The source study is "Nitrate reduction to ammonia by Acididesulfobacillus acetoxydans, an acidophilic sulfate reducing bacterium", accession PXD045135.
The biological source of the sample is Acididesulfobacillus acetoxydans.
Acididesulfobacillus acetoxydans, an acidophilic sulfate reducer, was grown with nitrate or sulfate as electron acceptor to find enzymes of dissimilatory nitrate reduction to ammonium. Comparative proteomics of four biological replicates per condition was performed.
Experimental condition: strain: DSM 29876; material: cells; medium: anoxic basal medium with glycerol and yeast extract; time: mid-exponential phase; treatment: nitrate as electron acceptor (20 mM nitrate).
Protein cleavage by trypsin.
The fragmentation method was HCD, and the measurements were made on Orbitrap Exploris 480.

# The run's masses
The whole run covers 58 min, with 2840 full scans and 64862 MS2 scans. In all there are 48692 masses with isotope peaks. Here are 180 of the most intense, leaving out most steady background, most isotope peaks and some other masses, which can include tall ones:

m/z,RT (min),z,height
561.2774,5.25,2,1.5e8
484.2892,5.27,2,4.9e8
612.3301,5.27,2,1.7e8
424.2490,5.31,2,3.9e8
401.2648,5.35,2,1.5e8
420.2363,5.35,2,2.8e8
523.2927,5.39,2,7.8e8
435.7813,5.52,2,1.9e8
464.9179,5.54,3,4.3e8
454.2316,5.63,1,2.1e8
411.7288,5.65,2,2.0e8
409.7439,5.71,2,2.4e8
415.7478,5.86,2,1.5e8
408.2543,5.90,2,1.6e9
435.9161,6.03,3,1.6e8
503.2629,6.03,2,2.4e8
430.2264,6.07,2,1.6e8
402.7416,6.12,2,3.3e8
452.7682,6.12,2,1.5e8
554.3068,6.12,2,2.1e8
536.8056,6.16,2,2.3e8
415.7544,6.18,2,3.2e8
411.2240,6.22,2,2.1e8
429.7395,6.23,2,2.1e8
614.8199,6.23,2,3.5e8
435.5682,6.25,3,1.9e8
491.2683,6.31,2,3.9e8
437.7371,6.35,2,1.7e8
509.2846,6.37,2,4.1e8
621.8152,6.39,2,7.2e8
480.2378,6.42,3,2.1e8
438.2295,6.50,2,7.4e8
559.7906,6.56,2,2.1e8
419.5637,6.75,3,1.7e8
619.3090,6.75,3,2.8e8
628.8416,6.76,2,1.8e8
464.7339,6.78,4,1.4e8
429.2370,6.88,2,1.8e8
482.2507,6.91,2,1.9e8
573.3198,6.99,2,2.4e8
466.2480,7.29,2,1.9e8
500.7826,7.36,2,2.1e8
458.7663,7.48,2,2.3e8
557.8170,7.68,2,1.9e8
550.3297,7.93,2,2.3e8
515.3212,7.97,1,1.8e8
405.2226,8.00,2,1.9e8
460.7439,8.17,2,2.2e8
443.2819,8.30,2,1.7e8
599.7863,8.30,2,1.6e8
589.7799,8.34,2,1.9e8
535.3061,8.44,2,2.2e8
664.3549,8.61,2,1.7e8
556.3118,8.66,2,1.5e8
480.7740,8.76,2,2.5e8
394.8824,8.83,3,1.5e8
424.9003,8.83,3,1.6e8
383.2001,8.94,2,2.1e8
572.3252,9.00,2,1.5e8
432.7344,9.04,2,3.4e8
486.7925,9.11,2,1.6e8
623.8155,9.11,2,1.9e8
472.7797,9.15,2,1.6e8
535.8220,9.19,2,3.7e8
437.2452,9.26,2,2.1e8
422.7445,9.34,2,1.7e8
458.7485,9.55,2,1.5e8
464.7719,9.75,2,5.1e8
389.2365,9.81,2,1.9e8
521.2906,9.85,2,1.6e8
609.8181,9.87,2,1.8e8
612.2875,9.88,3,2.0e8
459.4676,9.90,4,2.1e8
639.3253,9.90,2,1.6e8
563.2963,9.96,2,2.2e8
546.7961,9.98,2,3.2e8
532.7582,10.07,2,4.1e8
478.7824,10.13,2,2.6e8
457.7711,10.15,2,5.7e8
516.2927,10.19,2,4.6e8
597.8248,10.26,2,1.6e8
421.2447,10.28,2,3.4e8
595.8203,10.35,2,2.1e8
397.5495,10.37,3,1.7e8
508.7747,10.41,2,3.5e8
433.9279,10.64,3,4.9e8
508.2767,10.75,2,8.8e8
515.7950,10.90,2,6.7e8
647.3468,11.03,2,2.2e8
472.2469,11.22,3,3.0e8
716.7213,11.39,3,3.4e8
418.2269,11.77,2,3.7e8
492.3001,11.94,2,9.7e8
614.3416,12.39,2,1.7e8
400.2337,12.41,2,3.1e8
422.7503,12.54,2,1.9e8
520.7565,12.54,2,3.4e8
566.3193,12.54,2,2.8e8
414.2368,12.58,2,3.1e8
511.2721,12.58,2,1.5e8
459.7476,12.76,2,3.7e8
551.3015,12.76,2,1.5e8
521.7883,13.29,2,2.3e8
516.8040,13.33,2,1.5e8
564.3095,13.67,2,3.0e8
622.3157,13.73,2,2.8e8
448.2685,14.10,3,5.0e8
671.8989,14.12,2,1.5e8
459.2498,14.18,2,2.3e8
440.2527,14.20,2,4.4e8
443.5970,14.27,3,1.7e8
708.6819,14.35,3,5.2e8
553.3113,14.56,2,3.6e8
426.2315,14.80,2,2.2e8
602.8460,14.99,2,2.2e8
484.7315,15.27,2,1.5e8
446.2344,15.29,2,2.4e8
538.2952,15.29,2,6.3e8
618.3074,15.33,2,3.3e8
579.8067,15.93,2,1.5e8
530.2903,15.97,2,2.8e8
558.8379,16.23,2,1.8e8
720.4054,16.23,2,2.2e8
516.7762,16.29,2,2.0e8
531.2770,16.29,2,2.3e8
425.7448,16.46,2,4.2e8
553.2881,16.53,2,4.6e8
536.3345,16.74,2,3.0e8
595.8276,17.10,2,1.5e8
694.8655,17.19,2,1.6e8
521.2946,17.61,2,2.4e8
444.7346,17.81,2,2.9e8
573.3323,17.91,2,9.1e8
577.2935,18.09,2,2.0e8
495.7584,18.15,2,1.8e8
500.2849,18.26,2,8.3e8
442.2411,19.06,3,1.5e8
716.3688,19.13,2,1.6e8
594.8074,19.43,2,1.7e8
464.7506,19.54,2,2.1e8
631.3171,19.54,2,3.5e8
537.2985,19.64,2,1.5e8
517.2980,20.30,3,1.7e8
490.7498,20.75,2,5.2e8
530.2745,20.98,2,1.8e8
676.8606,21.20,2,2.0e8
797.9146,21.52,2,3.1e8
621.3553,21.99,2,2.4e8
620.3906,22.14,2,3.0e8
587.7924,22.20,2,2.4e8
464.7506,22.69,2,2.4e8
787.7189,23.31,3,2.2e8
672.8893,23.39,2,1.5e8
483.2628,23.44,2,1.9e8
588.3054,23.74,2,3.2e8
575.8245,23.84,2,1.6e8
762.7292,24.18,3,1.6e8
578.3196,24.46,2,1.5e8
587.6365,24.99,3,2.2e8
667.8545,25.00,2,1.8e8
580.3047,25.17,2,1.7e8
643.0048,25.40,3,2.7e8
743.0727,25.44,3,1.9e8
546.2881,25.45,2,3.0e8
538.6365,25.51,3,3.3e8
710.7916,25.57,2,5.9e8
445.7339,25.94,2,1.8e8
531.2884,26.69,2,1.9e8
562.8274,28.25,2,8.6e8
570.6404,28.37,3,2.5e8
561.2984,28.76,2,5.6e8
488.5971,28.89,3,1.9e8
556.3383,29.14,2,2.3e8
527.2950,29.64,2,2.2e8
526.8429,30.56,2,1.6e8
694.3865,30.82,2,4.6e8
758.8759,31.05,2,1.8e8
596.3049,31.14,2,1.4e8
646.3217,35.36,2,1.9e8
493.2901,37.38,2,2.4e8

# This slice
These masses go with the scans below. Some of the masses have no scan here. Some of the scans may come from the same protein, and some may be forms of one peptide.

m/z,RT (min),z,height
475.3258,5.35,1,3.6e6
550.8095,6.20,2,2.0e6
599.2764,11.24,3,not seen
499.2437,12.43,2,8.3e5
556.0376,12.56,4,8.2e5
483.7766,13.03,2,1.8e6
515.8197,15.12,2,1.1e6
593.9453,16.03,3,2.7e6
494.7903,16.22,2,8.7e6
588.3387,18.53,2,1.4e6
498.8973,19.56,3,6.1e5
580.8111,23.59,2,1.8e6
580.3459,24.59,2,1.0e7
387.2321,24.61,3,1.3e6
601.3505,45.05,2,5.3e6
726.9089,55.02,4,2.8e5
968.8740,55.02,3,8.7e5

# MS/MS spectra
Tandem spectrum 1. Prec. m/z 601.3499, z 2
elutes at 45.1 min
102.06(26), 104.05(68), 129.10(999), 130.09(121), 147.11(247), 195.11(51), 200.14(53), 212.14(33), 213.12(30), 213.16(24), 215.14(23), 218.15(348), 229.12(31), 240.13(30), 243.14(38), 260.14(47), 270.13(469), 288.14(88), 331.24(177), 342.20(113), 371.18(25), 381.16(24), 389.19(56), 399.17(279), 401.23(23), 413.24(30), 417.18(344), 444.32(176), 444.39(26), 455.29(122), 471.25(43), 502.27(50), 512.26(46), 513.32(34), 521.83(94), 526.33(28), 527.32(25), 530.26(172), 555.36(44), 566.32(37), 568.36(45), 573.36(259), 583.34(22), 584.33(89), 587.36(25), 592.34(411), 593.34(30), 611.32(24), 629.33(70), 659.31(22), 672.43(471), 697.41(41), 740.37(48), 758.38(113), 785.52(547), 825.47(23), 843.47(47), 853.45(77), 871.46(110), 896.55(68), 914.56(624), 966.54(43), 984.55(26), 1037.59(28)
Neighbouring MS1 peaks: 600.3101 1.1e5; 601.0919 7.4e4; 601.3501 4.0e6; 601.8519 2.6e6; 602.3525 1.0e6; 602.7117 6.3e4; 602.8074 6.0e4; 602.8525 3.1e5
Suggested sequence: EMVK[Acetyl]VELALK
Confidence: toss-up
Alternatives: EMVK[Acetyl]VLEALK [long shot]; EMVK[Acetyl]VLELAK [long shot]
The order of two neighbouring residues is in doubt.
Peak annotations, assuming the first: [(102.06, "a1"), (104.05, "immonium M"), (129.10, "y1-H2O"), (130.09, "y1-NH3"), (147.11, "y1"), (331.24, "y3"), (342.20, "internal VEL"), (371.18, "b6-NH3++"), (413.24, "internal VELA"), (444.32, "y4"), (502.27, "a4"), (512.26, "b4-H2O"), (530.26, "b4"), (555.36, "y5-H2O"), (573.36, "y5"), (592.34, "precursor-H2O++"), (611.32, "b5-H2O"), (629.33, "b5"), (672.43, "y6"), (740.37, "b6-H2O"), (758.38, "b6"), (843.47, "a7"), (853.45, "b7-H2O"), (871.46, "b7")]

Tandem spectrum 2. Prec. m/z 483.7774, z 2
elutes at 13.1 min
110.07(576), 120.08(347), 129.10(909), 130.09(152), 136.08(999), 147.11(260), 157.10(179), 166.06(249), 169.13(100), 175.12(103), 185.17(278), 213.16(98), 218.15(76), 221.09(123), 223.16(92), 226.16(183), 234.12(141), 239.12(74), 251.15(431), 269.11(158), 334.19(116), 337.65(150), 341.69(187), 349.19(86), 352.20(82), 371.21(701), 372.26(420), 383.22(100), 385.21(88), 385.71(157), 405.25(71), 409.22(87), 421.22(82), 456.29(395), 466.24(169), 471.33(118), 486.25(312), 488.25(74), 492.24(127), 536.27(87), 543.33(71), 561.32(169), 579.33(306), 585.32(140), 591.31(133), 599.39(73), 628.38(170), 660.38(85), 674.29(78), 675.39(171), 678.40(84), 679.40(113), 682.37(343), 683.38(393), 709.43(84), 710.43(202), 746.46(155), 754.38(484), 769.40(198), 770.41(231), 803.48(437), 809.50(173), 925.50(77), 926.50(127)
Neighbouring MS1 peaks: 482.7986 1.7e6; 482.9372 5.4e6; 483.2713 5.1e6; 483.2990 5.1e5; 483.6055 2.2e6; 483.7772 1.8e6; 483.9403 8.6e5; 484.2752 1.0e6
Suggested sequence: YGFQVPKK
Confidence: near certain
From: Large ribosomal subunit protein uL4 (rplD, A0A8S0WEH9)
Peak annotations: [(120.08, "immonium F"), (129.10, "y1-H2O"), (130.09, "y1-NH3"), (136.08, "immonium Y"), (147.11, "y1"), (221.09, "b2"), (372.26, "y3"), (471.33, "y4"), (599.39, "y5"), (746.46, "y6"), (803.48, "y7")]
Probably co-isolated: IHTGIGVSPVHMAK (3+), giving y2 218.15, b2 251.15, y3 349.19, b3 352.20, b4 409.22, y4 486.25, b6 579.33, y5 585.32, b7 678.40, y6 682.37, y7 769.40, y9 925.50

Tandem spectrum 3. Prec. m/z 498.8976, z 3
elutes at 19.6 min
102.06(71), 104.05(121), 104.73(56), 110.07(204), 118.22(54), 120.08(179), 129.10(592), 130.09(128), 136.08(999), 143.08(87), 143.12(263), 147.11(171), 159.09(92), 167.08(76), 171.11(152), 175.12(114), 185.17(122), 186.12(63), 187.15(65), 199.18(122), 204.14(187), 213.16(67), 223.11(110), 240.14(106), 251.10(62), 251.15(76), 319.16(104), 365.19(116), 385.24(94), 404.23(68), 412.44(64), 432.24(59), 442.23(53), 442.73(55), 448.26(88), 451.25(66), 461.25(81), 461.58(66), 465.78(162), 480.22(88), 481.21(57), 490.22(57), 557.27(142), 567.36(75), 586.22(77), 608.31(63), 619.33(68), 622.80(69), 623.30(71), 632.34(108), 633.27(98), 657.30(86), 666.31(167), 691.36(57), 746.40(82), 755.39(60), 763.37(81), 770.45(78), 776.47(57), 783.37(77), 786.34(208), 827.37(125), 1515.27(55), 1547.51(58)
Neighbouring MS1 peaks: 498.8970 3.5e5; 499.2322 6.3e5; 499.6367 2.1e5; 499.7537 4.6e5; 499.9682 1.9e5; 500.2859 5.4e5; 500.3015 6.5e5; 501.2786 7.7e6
Suggested sequence: YSMTEHQWIDGK
Confidence: near certain
From: Lipoprotein localisation LolA/LolB/LppX (DEACI_1622, A0A8S0W7N6)
Peak annotations: [(102.06, "immonium E"), (104.05, "immonium M"), (110.07, "immonium H"), (129.10, "y1-H2O"), (130.09, "y1-NH3"), (136.08, "immonium Y"), (147.11, "y1"), (159.09, "immonium W"), (186.12, "y2-H2O"), (204.14, "y2"), (223.11, "a2"), (251.10, "b2"), (319.16, "y3"), (365.19, "y6-NH3++"), (432.24, "y4"), (442.23, "y7++"), (442.73, "y7++ 13C"), (557.27, "y9++"), (622.80, "y10++"), (623.30, "y10++ 13C"), (657.30, "y11-H2O++"), (666.31, "y11++")]

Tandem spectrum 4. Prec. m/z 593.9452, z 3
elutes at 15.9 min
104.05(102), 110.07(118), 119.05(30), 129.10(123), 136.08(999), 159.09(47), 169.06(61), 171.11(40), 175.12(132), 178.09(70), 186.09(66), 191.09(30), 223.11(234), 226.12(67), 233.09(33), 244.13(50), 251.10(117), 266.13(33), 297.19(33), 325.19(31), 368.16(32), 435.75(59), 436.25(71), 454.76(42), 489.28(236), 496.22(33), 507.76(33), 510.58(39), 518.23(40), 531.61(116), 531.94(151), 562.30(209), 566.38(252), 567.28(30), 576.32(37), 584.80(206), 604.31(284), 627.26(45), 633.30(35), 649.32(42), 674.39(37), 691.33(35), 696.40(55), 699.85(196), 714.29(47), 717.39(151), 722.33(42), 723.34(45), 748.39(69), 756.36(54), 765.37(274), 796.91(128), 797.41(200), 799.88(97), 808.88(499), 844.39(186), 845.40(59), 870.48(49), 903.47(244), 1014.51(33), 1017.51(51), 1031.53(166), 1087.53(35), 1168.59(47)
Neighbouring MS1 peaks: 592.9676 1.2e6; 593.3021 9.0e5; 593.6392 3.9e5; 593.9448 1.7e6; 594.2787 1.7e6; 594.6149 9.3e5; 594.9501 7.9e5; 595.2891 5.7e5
Against scan 3, the neutral mass is about 285.14 Da heavier. Recurring here: that scan's b2. Moved by the same mass, divided by the ion's charge: that scan's y2 to 489.28 (y4 here), y3 to 604.31 (y5 here), y4 to 717.39 (y6 here), y7++ to 584.80 (y9++ here), y9++ to 699.85 (y11++ here).
Suggested sequence: YSMTEHQWIDGKER
Confidence: near certain
From: Lipoprotein localisation LolA/LolB/LppX (DEACI_1622, A0A8S0W7N6)
Peak annotations: [(104.05, "immonium M"), (110.07, "immonium H"), (136.08, "immonium Y"), (159.09, "immonium W"), (175.12, "y1"), (223.11, "a2"), (233.09, "b2-H2O"), (251.10, "b2"), (266.13, "internal HQ"), (368.16, "internal TEH"), (489.28, "y4"), (496.22, "internal TEHQ"), (510.58, "y12+++"), (584.80, "y9++"), (604.31, "y5"), (649.32, "y10++"), (691.33, "y11-NH3++"), (699.85, "y11++"), (717.39, "y6"), (756.36, "y12-H2O++"), (765.37, "y12++"), (799.88, "y13-H2O++"), (808.88, "y13++"), (903.47, "y7"), (1014.51, "y8-NH3"), (1031.53, "y8"), (1168.59, "y9")]

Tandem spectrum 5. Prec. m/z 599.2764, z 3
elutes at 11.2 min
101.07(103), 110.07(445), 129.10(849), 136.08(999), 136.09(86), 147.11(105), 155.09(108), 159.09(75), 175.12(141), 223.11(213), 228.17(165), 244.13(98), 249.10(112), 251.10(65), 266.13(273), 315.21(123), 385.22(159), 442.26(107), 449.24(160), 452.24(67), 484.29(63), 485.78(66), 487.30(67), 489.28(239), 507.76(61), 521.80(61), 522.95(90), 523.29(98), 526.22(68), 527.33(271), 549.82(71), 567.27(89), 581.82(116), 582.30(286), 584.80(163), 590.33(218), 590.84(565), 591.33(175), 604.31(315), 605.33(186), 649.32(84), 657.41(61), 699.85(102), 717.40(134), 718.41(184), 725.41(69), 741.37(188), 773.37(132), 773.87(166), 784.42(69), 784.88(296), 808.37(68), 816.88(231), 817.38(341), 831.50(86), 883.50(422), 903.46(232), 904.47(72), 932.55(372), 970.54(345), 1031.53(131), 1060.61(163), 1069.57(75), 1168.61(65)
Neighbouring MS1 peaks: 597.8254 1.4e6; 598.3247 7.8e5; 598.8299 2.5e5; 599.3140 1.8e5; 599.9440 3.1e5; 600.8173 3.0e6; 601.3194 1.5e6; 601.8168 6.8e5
Against scan 4, the neutral mass is about 15.99 Da heavier. The peaks in common include scan 4's y4, y5, y6, y8, y9, y9++, y10++ and y11++. Shifted by that mass, divided by the ion's charge: scan 4's y12++ to 773.37, y13++ to 816.88.
Suggested sequence: YSM[Oxidation]TEHQWIDGKER
Confidence: near certain
From: Lipoprotein localisation LolA/LolB/LppX (DEACI_1622, A0A8S0W7N6)
Peak annotations: [(101.07, "immonium Q"), (110.07, "immonium H"), (136.08, "immonium Y"), (159.09, "immonium W"), (175.12, "y1"), (223.11, "a2"), (251.10, "b2"), (452.24, "y7++"), (489.28, "y4"), (507.76, "y8-NH3++"), (584.80, "y9++"), (604.31, "y5"), (649.32, "y10++"), (699.85, "y11++"), (717.40, "y6"), (741.37, "y12-CH4SO++"), (773.37, "y12++"), (773.87, "y12++ 13C"), (784.88, "y13-CH4SO++"), (808.37, "y13-NH3++"), (816.88, "y13++"), (817.38, "y13++ 13C"), (1031.53, "y8"), (1168.61, "y9")]
Probably co-isolated: HQTLLGVTGSGK (2+), giving y1 147.11, b2 266.13, y5 449.24, y7 605.33, y9 831.50, y10 932.55, y11 1060.61

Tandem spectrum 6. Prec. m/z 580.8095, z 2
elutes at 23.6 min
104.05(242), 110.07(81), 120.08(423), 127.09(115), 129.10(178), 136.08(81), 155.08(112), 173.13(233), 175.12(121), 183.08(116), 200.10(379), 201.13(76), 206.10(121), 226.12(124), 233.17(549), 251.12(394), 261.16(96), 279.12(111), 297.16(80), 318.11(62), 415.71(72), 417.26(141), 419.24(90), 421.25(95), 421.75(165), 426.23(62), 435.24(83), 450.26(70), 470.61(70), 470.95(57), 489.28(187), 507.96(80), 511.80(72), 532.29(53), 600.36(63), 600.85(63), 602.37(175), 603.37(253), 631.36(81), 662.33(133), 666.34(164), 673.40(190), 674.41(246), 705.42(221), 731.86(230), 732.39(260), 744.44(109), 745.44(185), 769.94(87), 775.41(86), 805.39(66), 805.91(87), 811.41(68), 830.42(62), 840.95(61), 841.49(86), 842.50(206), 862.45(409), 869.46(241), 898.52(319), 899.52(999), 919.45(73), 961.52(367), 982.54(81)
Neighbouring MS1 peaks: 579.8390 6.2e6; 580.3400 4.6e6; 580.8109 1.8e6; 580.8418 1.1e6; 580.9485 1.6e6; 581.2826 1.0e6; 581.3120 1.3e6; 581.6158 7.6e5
Suggested sequence: AQVSLQDFPR
Confidence: near certain
From: Sporulation protein YqfD (DEACI_1273, A0A8S0Y4Z4)
Peak annotations: [(120.08, "immonium F"), (175.12, "y1"), (183.08, "b2-NH3"), (200.10, "b2"), (419.24, "y3"), (662.33, "y5"), (775.41, "y6"), (862.45, "y7"), (961.52, "y8")]
Probably co-isolated: FIGPAAISQVR (2+), giving b2 261.16, y4 489.28, y5 602.37, y6 673.40, y7 744.44, y8 841.49, y9 898.52

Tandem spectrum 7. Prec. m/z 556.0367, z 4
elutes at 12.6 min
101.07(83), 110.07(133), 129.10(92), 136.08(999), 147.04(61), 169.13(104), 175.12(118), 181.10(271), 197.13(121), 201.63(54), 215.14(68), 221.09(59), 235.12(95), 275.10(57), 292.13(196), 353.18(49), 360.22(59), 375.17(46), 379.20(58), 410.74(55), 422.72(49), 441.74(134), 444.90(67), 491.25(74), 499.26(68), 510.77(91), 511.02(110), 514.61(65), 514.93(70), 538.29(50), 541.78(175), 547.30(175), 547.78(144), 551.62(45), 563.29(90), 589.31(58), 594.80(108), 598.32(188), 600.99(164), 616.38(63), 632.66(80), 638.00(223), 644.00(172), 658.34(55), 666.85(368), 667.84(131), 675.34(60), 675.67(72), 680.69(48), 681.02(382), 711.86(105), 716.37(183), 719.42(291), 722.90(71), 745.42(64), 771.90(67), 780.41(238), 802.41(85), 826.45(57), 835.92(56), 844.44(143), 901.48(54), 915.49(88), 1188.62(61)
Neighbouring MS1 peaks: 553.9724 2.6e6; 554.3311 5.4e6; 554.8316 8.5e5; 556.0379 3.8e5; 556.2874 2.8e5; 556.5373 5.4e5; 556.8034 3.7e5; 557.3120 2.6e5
Suggested sequence: YQELQQVHLTHSPEEARR
Confidence: near certain
From: Sporulation protein YqfD (DEACI_1273, A0A8S0Y4Z4)
Peak annotations: [(101.07, "immonium Q"), (110.07, "immonium H"), (136.08, "immonium Y"), (175.12, "y1"), (197.13, "internal LT-H2O"), (201.63, "y3++"), (215.14, "internal LT"), (275.10, "b2-NH3"), (292.13, "b2"), (379.20, "y6++"), (422.72, "y7++"), (444.90, "y11+++"), (491.25, "y8++"), (541.78, "y9++"), (563.29, "y14+++"), (589.31, "y10-H2O++"), (598.32, "y10++"), (600.99, "y15+++"), (644.00, "y16+++"), (658.34, "y11-NH3++"), (666.85, "y11++"), (716.37, "y12++"), (771.90, "y13-NH3++"), (780.41, "y13++"), (835.92, "y14-NH3++"), (844.44, "y7")]

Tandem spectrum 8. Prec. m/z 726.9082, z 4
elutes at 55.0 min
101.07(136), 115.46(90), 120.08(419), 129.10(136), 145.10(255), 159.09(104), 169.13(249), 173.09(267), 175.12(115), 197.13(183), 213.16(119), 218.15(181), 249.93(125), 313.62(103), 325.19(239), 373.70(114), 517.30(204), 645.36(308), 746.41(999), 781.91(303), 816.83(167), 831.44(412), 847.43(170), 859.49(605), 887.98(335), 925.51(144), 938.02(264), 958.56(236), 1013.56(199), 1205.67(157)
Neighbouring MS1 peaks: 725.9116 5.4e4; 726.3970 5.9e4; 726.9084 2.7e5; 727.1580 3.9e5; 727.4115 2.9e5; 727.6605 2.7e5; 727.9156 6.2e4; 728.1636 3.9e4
Suggested sequence: ATPVQGLNVFDILNHDVLVLTQEAVAK
Confidence: very likely
From: Large ribosomal subunit protein uL4 (rplD, A0A8S0WEH9)
Peak annotations: [(101.07, "immonium Q"), (120.08, "immonium F"), (129.10, "y1-H2O"), (145.10, "a2"), (169.13, "internal PV-CO"), (173.09, "b2"), (197.13, "internal PV"), (213.16, "internal VL"), (218.15, "y2"), (325.19, "internal PVQ"), (373.70, "y7++"), (517.30, "y5"), (645.36, "y6"), (746.41, "y7"), (859.49, "y8"), (958.56, "y9")]

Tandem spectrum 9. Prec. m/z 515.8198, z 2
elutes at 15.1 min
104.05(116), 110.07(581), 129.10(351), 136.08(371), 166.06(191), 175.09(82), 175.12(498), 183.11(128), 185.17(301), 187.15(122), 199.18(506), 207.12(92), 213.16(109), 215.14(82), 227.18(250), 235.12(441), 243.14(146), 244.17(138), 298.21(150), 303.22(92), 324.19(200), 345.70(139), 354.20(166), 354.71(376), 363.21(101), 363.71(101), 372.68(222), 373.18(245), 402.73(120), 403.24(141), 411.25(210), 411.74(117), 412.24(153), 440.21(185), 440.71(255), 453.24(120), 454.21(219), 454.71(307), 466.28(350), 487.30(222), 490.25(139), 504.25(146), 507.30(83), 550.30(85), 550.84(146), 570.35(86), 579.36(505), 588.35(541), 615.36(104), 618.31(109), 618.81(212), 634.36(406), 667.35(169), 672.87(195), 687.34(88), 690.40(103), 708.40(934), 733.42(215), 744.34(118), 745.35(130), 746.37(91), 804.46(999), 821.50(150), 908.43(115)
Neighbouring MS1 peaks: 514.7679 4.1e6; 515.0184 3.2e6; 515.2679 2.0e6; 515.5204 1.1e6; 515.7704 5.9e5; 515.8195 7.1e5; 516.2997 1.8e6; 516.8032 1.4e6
Suggested sequence: IIAVGTTVTR
Confidence: very likely
From: S-adenosylmethionine:tRNA ribosyltransferase-isomerase (queA, A0A8S0WG88)
Peak annotations: [(175.12, "y1"), (199.18, "a2"), (227.18, "b2"), (298.21, "b3"), (634.36, "y6"), (733.42, "y7"), (804.46, "y8")]

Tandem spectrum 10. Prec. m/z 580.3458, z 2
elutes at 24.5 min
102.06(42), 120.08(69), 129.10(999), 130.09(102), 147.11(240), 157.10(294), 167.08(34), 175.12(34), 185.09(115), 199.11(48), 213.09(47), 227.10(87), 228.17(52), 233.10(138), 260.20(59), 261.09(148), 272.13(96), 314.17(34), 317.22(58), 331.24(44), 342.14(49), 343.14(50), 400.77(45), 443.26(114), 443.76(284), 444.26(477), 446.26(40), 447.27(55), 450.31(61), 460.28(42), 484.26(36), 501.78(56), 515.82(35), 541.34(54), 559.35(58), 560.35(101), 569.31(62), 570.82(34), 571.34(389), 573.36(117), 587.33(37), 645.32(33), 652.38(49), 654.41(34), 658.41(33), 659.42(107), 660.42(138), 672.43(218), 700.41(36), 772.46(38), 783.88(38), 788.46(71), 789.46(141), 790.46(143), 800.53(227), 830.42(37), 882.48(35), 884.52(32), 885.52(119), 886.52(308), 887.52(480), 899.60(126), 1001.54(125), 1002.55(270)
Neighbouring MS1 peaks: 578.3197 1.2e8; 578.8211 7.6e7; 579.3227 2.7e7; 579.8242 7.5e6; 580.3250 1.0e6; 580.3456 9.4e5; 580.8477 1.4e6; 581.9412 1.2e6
Suggested sequence: EMVKVLEALK
Confidence: near certain
From: Large ribosomal subunit protein uL4 (rplD, A0A8S0WEH9)
Peak annotations: [(102.06, "a1"), (129.10, "y1-H2O"), (130.09, "y1-NH3"), (147.11, "y1"), (233.10, "a2"), (260.20, "y2"), (261.09, "b2"), (314.17, "internal LEA"), (331.24, "y3"), (400.77, "y7++"), (450.31, "y8++"), (460.28, "y4"), (515.82, "y9++"), (571.34, "precursor-H2O++"), (573.36, "y5"), (587.33, "b5"), (654.41, "y6-H2O"), (672.43, "y6"), (700.41, "b6"), (800.53, "y7"), (882.48, "b8-H2O"), (899.60, "y8")]

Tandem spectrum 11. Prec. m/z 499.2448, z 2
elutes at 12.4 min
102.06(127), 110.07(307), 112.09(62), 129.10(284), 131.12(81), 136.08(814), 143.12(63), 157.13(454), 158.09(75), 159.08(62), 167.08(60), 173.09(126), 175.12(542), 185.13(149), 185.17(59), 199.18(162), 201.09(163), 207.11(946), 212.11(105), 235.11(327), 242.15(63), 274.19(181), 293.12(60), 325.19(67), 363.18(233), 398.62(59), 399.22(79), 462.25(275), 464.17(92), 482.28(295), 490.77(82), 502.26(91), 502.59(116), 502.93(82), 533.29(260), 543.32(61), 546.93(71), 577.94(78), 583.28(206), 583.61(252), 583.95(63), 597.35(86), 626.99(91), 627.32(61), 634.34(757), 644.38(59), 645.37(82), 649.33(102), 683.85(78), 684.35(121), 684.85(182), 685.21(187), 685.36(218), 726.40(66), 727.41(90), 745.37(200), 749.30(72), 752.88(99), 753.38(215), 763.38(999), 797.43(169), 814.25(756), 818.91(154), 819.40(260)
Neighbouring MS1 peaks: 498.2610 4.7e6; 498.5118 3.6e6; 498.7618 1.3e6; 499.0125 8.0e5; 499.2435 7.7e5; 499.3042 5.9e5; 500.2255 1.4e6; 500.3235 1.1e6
Suggested sequence: AYETAVGMR
Confidence: near certain
From: S-adenosylmethionine:tRNA ribosyltransferase-isomerase (queA, A0A8S0WG88)
Peak annotations: [(102.06, "immonium E"), (112.09, "immonium R-NH3"), (136.08, "immonium Y"), (158.09, "y1-NH3"), (173.09, "internal TA"), (175.12, "y1"), (207.11, "a2"), (235.11, "b2"), (293.12, "internal YE"), (363.18, "y3"), (462.25, "y4"), (533.29, "y5"), (634.34, "y6"), (745.37, "y7-H2O"), (763.38, "y7")]

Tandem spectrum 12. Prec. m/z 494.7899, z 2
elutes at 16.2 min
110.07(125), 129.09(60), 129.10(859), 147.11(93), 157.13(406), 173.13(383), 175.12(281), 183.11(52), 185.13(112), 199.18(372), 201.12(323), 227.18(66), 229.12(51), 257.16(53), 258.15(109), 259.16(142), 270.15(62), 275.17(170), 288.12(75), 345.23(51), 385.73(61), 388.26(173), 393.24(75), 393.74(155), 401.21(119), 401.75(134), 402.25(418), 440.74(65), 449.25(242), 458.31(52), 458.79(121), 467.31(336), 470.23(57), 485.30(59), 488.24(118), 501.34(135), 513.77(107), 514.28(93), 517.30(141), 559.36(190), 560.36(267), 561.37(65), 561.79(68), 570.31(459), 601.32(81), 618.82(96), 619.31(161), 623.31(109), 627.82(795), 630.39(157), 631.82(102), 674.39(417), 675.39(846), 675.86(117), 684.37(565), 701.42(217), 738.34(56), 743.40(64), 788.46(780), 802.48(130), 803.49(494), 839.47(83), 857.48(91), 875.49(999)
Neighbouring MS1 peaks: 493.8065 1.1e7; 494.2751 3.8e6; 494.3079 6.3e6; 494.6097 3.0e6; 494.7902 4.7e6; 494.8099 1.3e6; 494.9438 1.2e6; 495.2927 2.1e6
Suggested sequence: ISSAELLQK
Confidence: near certain
From: Sporulation protein YqfD (DEACI_1273, A0A8S0Y4Z4)
Peak annotations: [(129.10, "y1-H2O"), (147.11, "y1"), (173.13, "a2"), (183.11, "b2-H2O"), (201.12, "b2"), (257.16, "y2-H2O"), (258.15, "y2-NH3"), (270.15, "b3-H2O"), (275.17, "y2"), (288.12, "internal SAE"), (385.73, "y7-H2O++"), (388.26, "y3"), (401.21, "internal SAEL"), (470.23, "b5-H2O"), (488.24, "b5"), (501.34, "y4"), (601.32, "b6"), (630.39, "y5"), (701.42, "y6"), (788.46, "y7"), (857.48, "y8-H2O"), (875.49, "y8")]
Probably co-isolated: ALKDTLLGR (2+), giving y1 175.12, b2 185.13, y3 345.23, y4 458.31, y5 559.36, y6 674.39, y7 802.48

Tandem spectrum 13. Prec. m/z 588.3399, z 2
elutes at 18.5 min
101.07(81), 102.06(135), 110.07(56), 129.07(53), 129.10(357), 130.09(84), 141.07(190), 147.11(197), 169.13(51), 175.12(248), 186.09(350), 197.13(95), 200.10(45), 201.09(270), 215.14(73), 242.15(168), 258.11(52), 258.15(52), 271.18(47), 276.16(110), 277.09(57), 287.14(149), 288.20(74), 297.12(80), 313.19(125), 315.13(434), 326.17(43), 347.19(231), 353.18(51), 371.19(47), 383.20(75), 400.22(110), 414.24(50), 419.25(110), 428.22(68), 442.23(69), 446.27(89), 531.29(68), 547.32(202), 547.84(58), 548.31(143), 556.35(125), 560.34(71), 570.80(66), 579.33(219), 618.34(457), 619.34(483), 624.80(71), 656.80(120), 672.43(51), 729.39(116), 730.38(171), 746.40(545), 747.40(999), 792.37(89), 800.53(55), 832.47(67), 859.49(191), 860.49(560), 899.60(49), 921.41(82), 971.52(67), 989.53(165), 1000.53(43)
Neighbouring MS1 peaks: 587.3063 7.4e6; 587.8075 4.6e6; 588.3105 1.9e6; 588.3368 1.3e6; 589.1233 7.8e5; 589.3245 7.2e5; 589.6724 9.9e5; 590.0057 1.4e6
Compared with scan 10, this peptide measures about 15.99 Da heavier. Recurring here: that scan's y1, y6, y7 and y8. Moved by the same mass: scan 10's b2 to 277.09.
Suggested sequence: EM[Oxidation]VKVLEALK
Confidence: very likely
From: Large ribosomal subunit protein uL4 (rplD, A0A8S0WEH9)
Peak annotations: [(102.06, "a1"), (129.10, "y1-H2O"), (130.09, "y1-NH3"), (147.11, "y1"), (277.09, "b2"), (579.33, "precursor-H2O++"), (672.43, "y6"), (800.53, "y7"), (899.60, "y8")]
Probably co-isolated: GGAEIQAQMLR (2+), giving y1 175.12, b3 186.09, y2 288.20, b4 315.13, y3 419.25, b5 428.22, y5 618.34, y6 746.40, y7 859.49

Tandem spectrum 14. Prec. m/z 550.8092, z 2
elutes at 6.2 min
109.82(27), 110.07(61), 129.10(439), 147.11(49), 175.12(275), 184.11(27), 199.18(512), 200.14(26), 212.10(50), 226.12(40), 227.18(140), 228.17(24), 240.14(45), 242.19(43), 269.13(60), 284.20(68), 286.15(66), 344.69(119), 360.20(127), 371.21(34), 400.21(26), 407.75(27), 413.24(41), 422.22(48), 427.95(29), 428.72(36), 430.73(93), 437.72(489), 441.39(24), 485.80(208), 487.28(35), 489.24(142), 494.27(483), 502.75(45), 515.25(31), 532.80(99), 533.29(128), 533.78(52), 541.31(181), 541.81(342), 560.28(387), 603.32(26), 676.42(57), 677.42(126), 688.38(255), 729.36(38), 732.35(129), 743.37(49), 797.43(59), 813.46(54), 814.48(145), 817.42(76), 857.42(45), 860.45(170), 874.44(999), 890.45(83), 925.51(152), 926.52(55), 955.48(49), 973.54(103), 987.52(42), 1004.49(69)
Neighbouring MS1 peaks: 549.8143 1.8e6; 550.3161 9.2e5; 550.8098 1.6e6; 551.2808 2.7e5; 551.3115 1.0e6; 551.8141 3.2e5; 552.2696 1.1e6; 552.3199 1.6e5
Suggested sequence: LIGEKAEGGAR
Confidence: near certain
From: S-adenosylmethionine:tRNA ribosyltransferase-isomerase (queA, A0A8S0WG88)
Peak annotations: [(175.12, "y1"), (199.18, "a2"), (227.18, "b2"), (284.20, "b3"), (286.15, "y3-NH3"), (344.69, "y7++"), (360.20, "y4"), (400.21, "y8-H2O++"), (413.24, "b4"), (428.72, "y9-H2O++"), (437.72, "y9++"), (489.24, "y5"), (494.27, "y10++"), (541.81, "precursor-H2O++"), (560.28, "y6"), (688.38, "y7"), (817.42, "y8"), (857.42, "y9-NH3"), (874.44, "y9")]

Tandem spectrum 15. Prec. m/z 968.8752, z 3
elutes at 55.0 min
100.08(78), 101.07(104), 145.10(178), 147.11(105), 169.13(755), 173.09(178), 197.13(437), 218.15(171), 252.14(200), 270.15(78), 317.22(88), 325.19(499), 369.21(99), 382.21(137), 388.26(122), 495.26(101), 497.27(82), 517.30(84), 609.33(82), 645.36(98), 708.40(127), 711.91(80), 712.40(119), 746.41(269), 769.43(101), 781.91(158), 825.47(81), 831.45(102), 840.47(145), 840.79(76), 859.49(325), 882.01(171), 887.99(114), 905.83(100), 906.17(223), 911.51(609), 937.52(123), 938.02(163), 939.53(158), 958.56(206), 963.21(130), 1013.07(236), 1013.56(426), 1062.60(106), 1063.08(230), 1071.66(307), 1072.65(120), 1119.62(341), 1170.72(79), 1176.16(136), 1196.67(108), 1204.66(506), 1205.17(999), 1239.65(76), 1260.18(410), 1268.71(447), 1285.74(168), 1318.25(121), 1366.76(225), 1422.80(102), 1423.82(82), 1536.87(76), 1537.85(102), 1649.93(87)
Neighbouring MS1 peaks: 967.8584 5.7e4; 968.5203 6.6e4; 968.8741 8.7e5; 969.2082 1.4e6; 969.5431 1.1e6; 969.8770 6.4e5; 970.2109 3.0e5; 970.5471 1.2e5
The same neutral mass as scan 8, at another charge and at about the same time. Recurring here: that scan's b2, y2, y5, y6, y7, y8 and y9.
Suggested sequence: ATPVQGLNVFDILNHDVLVLTQEAVAK
Confidence: near certain
From: Large ribosomal subunit protein uL4 (rplD, A0A8S0WEH9)
Peak annotations: [(101.07, "immonium Q"), (145.10, "a2"), (147.11, "y1"), (169.13, "internal PV-CO"), (173.09, "b2"), (197.13, "internal PV"), (218.15, "y2"), (252.14, "b3-H2O"), (270.15, "b3"), (317.22, "y3"), (325.19, "internal PVQ"), (369.21, "b4"), (382.21, "internal PVQG"), (388.26, "y4"), (497.27, "b5"), (517.30, "y5"), (645.36, "y6"), (711.91, "y13++"), (746.41, "y7"), (825.47, "y15++"), (859.49, "y8"), (882.01, "y16++"), (911.51, "y25+++"), (939.53, "y17++"), (958.56, "y9"), (963.21, "precursor-NH3+++"), (1013.07, "y18++"), (1013.56, "y18++ 13C"), (1062.60, "y19++"), (1071.66, "y10"), (1119.62, "y20++"), (1170.72, "y11"), (1176.16, "y21++"), (1204.66, "y22++"), (1205.17, "y22++ 13C"), (1260.18, "y23-NH3++"), (1268.71, "y23++"), (1285.74, "y12"), (1318.25, "y24++"), (1366.76, "y25++"), (1422.80, "y13"), (1536.87, "y14"), (1649.93, "y15")]

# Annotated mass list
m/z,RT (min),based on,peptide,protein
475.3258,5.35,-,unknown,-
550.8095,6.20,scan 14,LIGEKAEGGAR,queA
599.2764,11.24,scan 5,YSM[Oxidation]TEHQWIDGKER,Lipoprotein localisation LolA/LolB/LppX (A0A8S0W7N6)
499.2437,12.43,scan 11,AYETAVGMR,queA
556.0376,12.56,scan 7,YQELQQVHLTHSPEEARR,Sporulation protein YqfD (A0A8S0Y4Z4)
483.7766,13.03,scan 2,YGFQVPKK,rplD
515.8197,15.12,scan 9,IIAVGTTVTR,queA
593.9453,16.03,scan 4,YSMTEHQWIDGKER,Lipoprotein localisation LolA/LolB/LppX (A0A8S0W7N6)
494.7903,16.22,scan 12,ISSAELLQK,Sporulation protein YqfD (A0A8S0Y4Z4)
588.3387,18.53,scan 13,EM[Oxidation]VKVLEALK,rplD
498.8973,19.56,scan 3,YSMTEHQWIDGK,Lipoprotein localisation LolA/LolB/LppX (A0A8S0W7N6)
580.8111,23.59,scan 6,AQVSLQDFPR,Sporulation protein YqfD (A0A8S0Y4Z4)
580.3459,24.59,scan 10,EMVKVLEALK,rplD
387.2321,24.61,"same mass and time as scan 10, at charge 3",EMVKVLEALK,rplD
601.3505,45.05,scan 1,EMVK[Acetyl]VELALK (only a guess),-
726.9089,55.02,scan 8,ATPVQGLNVFDILNHDVLVLTQEAVAK,rplD
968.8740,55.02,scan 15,ATPVQGLNVFDILNHDVLVLTQEAVAK,rplD

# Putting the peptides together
- Scans 2, 8, 10, 13 and 15: 3 peptides of Large ribosomal subunit protein uL4 (rplD, A0A8S0WEH9). These scans cover residues 97-104, 138-147 and 175-201 of its 207 residues.
- Scans 3, 4 and 5: 2 peptides of Lipoprotein localisation LolA/LolB/LppX (DEACI_1622, A0A8S0W7N6). These scans cover residues 49-62 of its 220 residues.
- Scans 6, 7 and 12: 3 peptides of Sporulation protein YqfD (DEACI_1273, A0A8S0Y4Z4). These scans cover residues 48-57, 119-127 and 323-340 of its 397 residues.
- Scans 9, 11 and 14: 3 peptides of S-adenosylmethionine:tRNA ribosyltransferase-isomerase (queA, A0A8S0WG88). These scans cover residues 68-78, 249-258 and 320-328 of its 341 residues.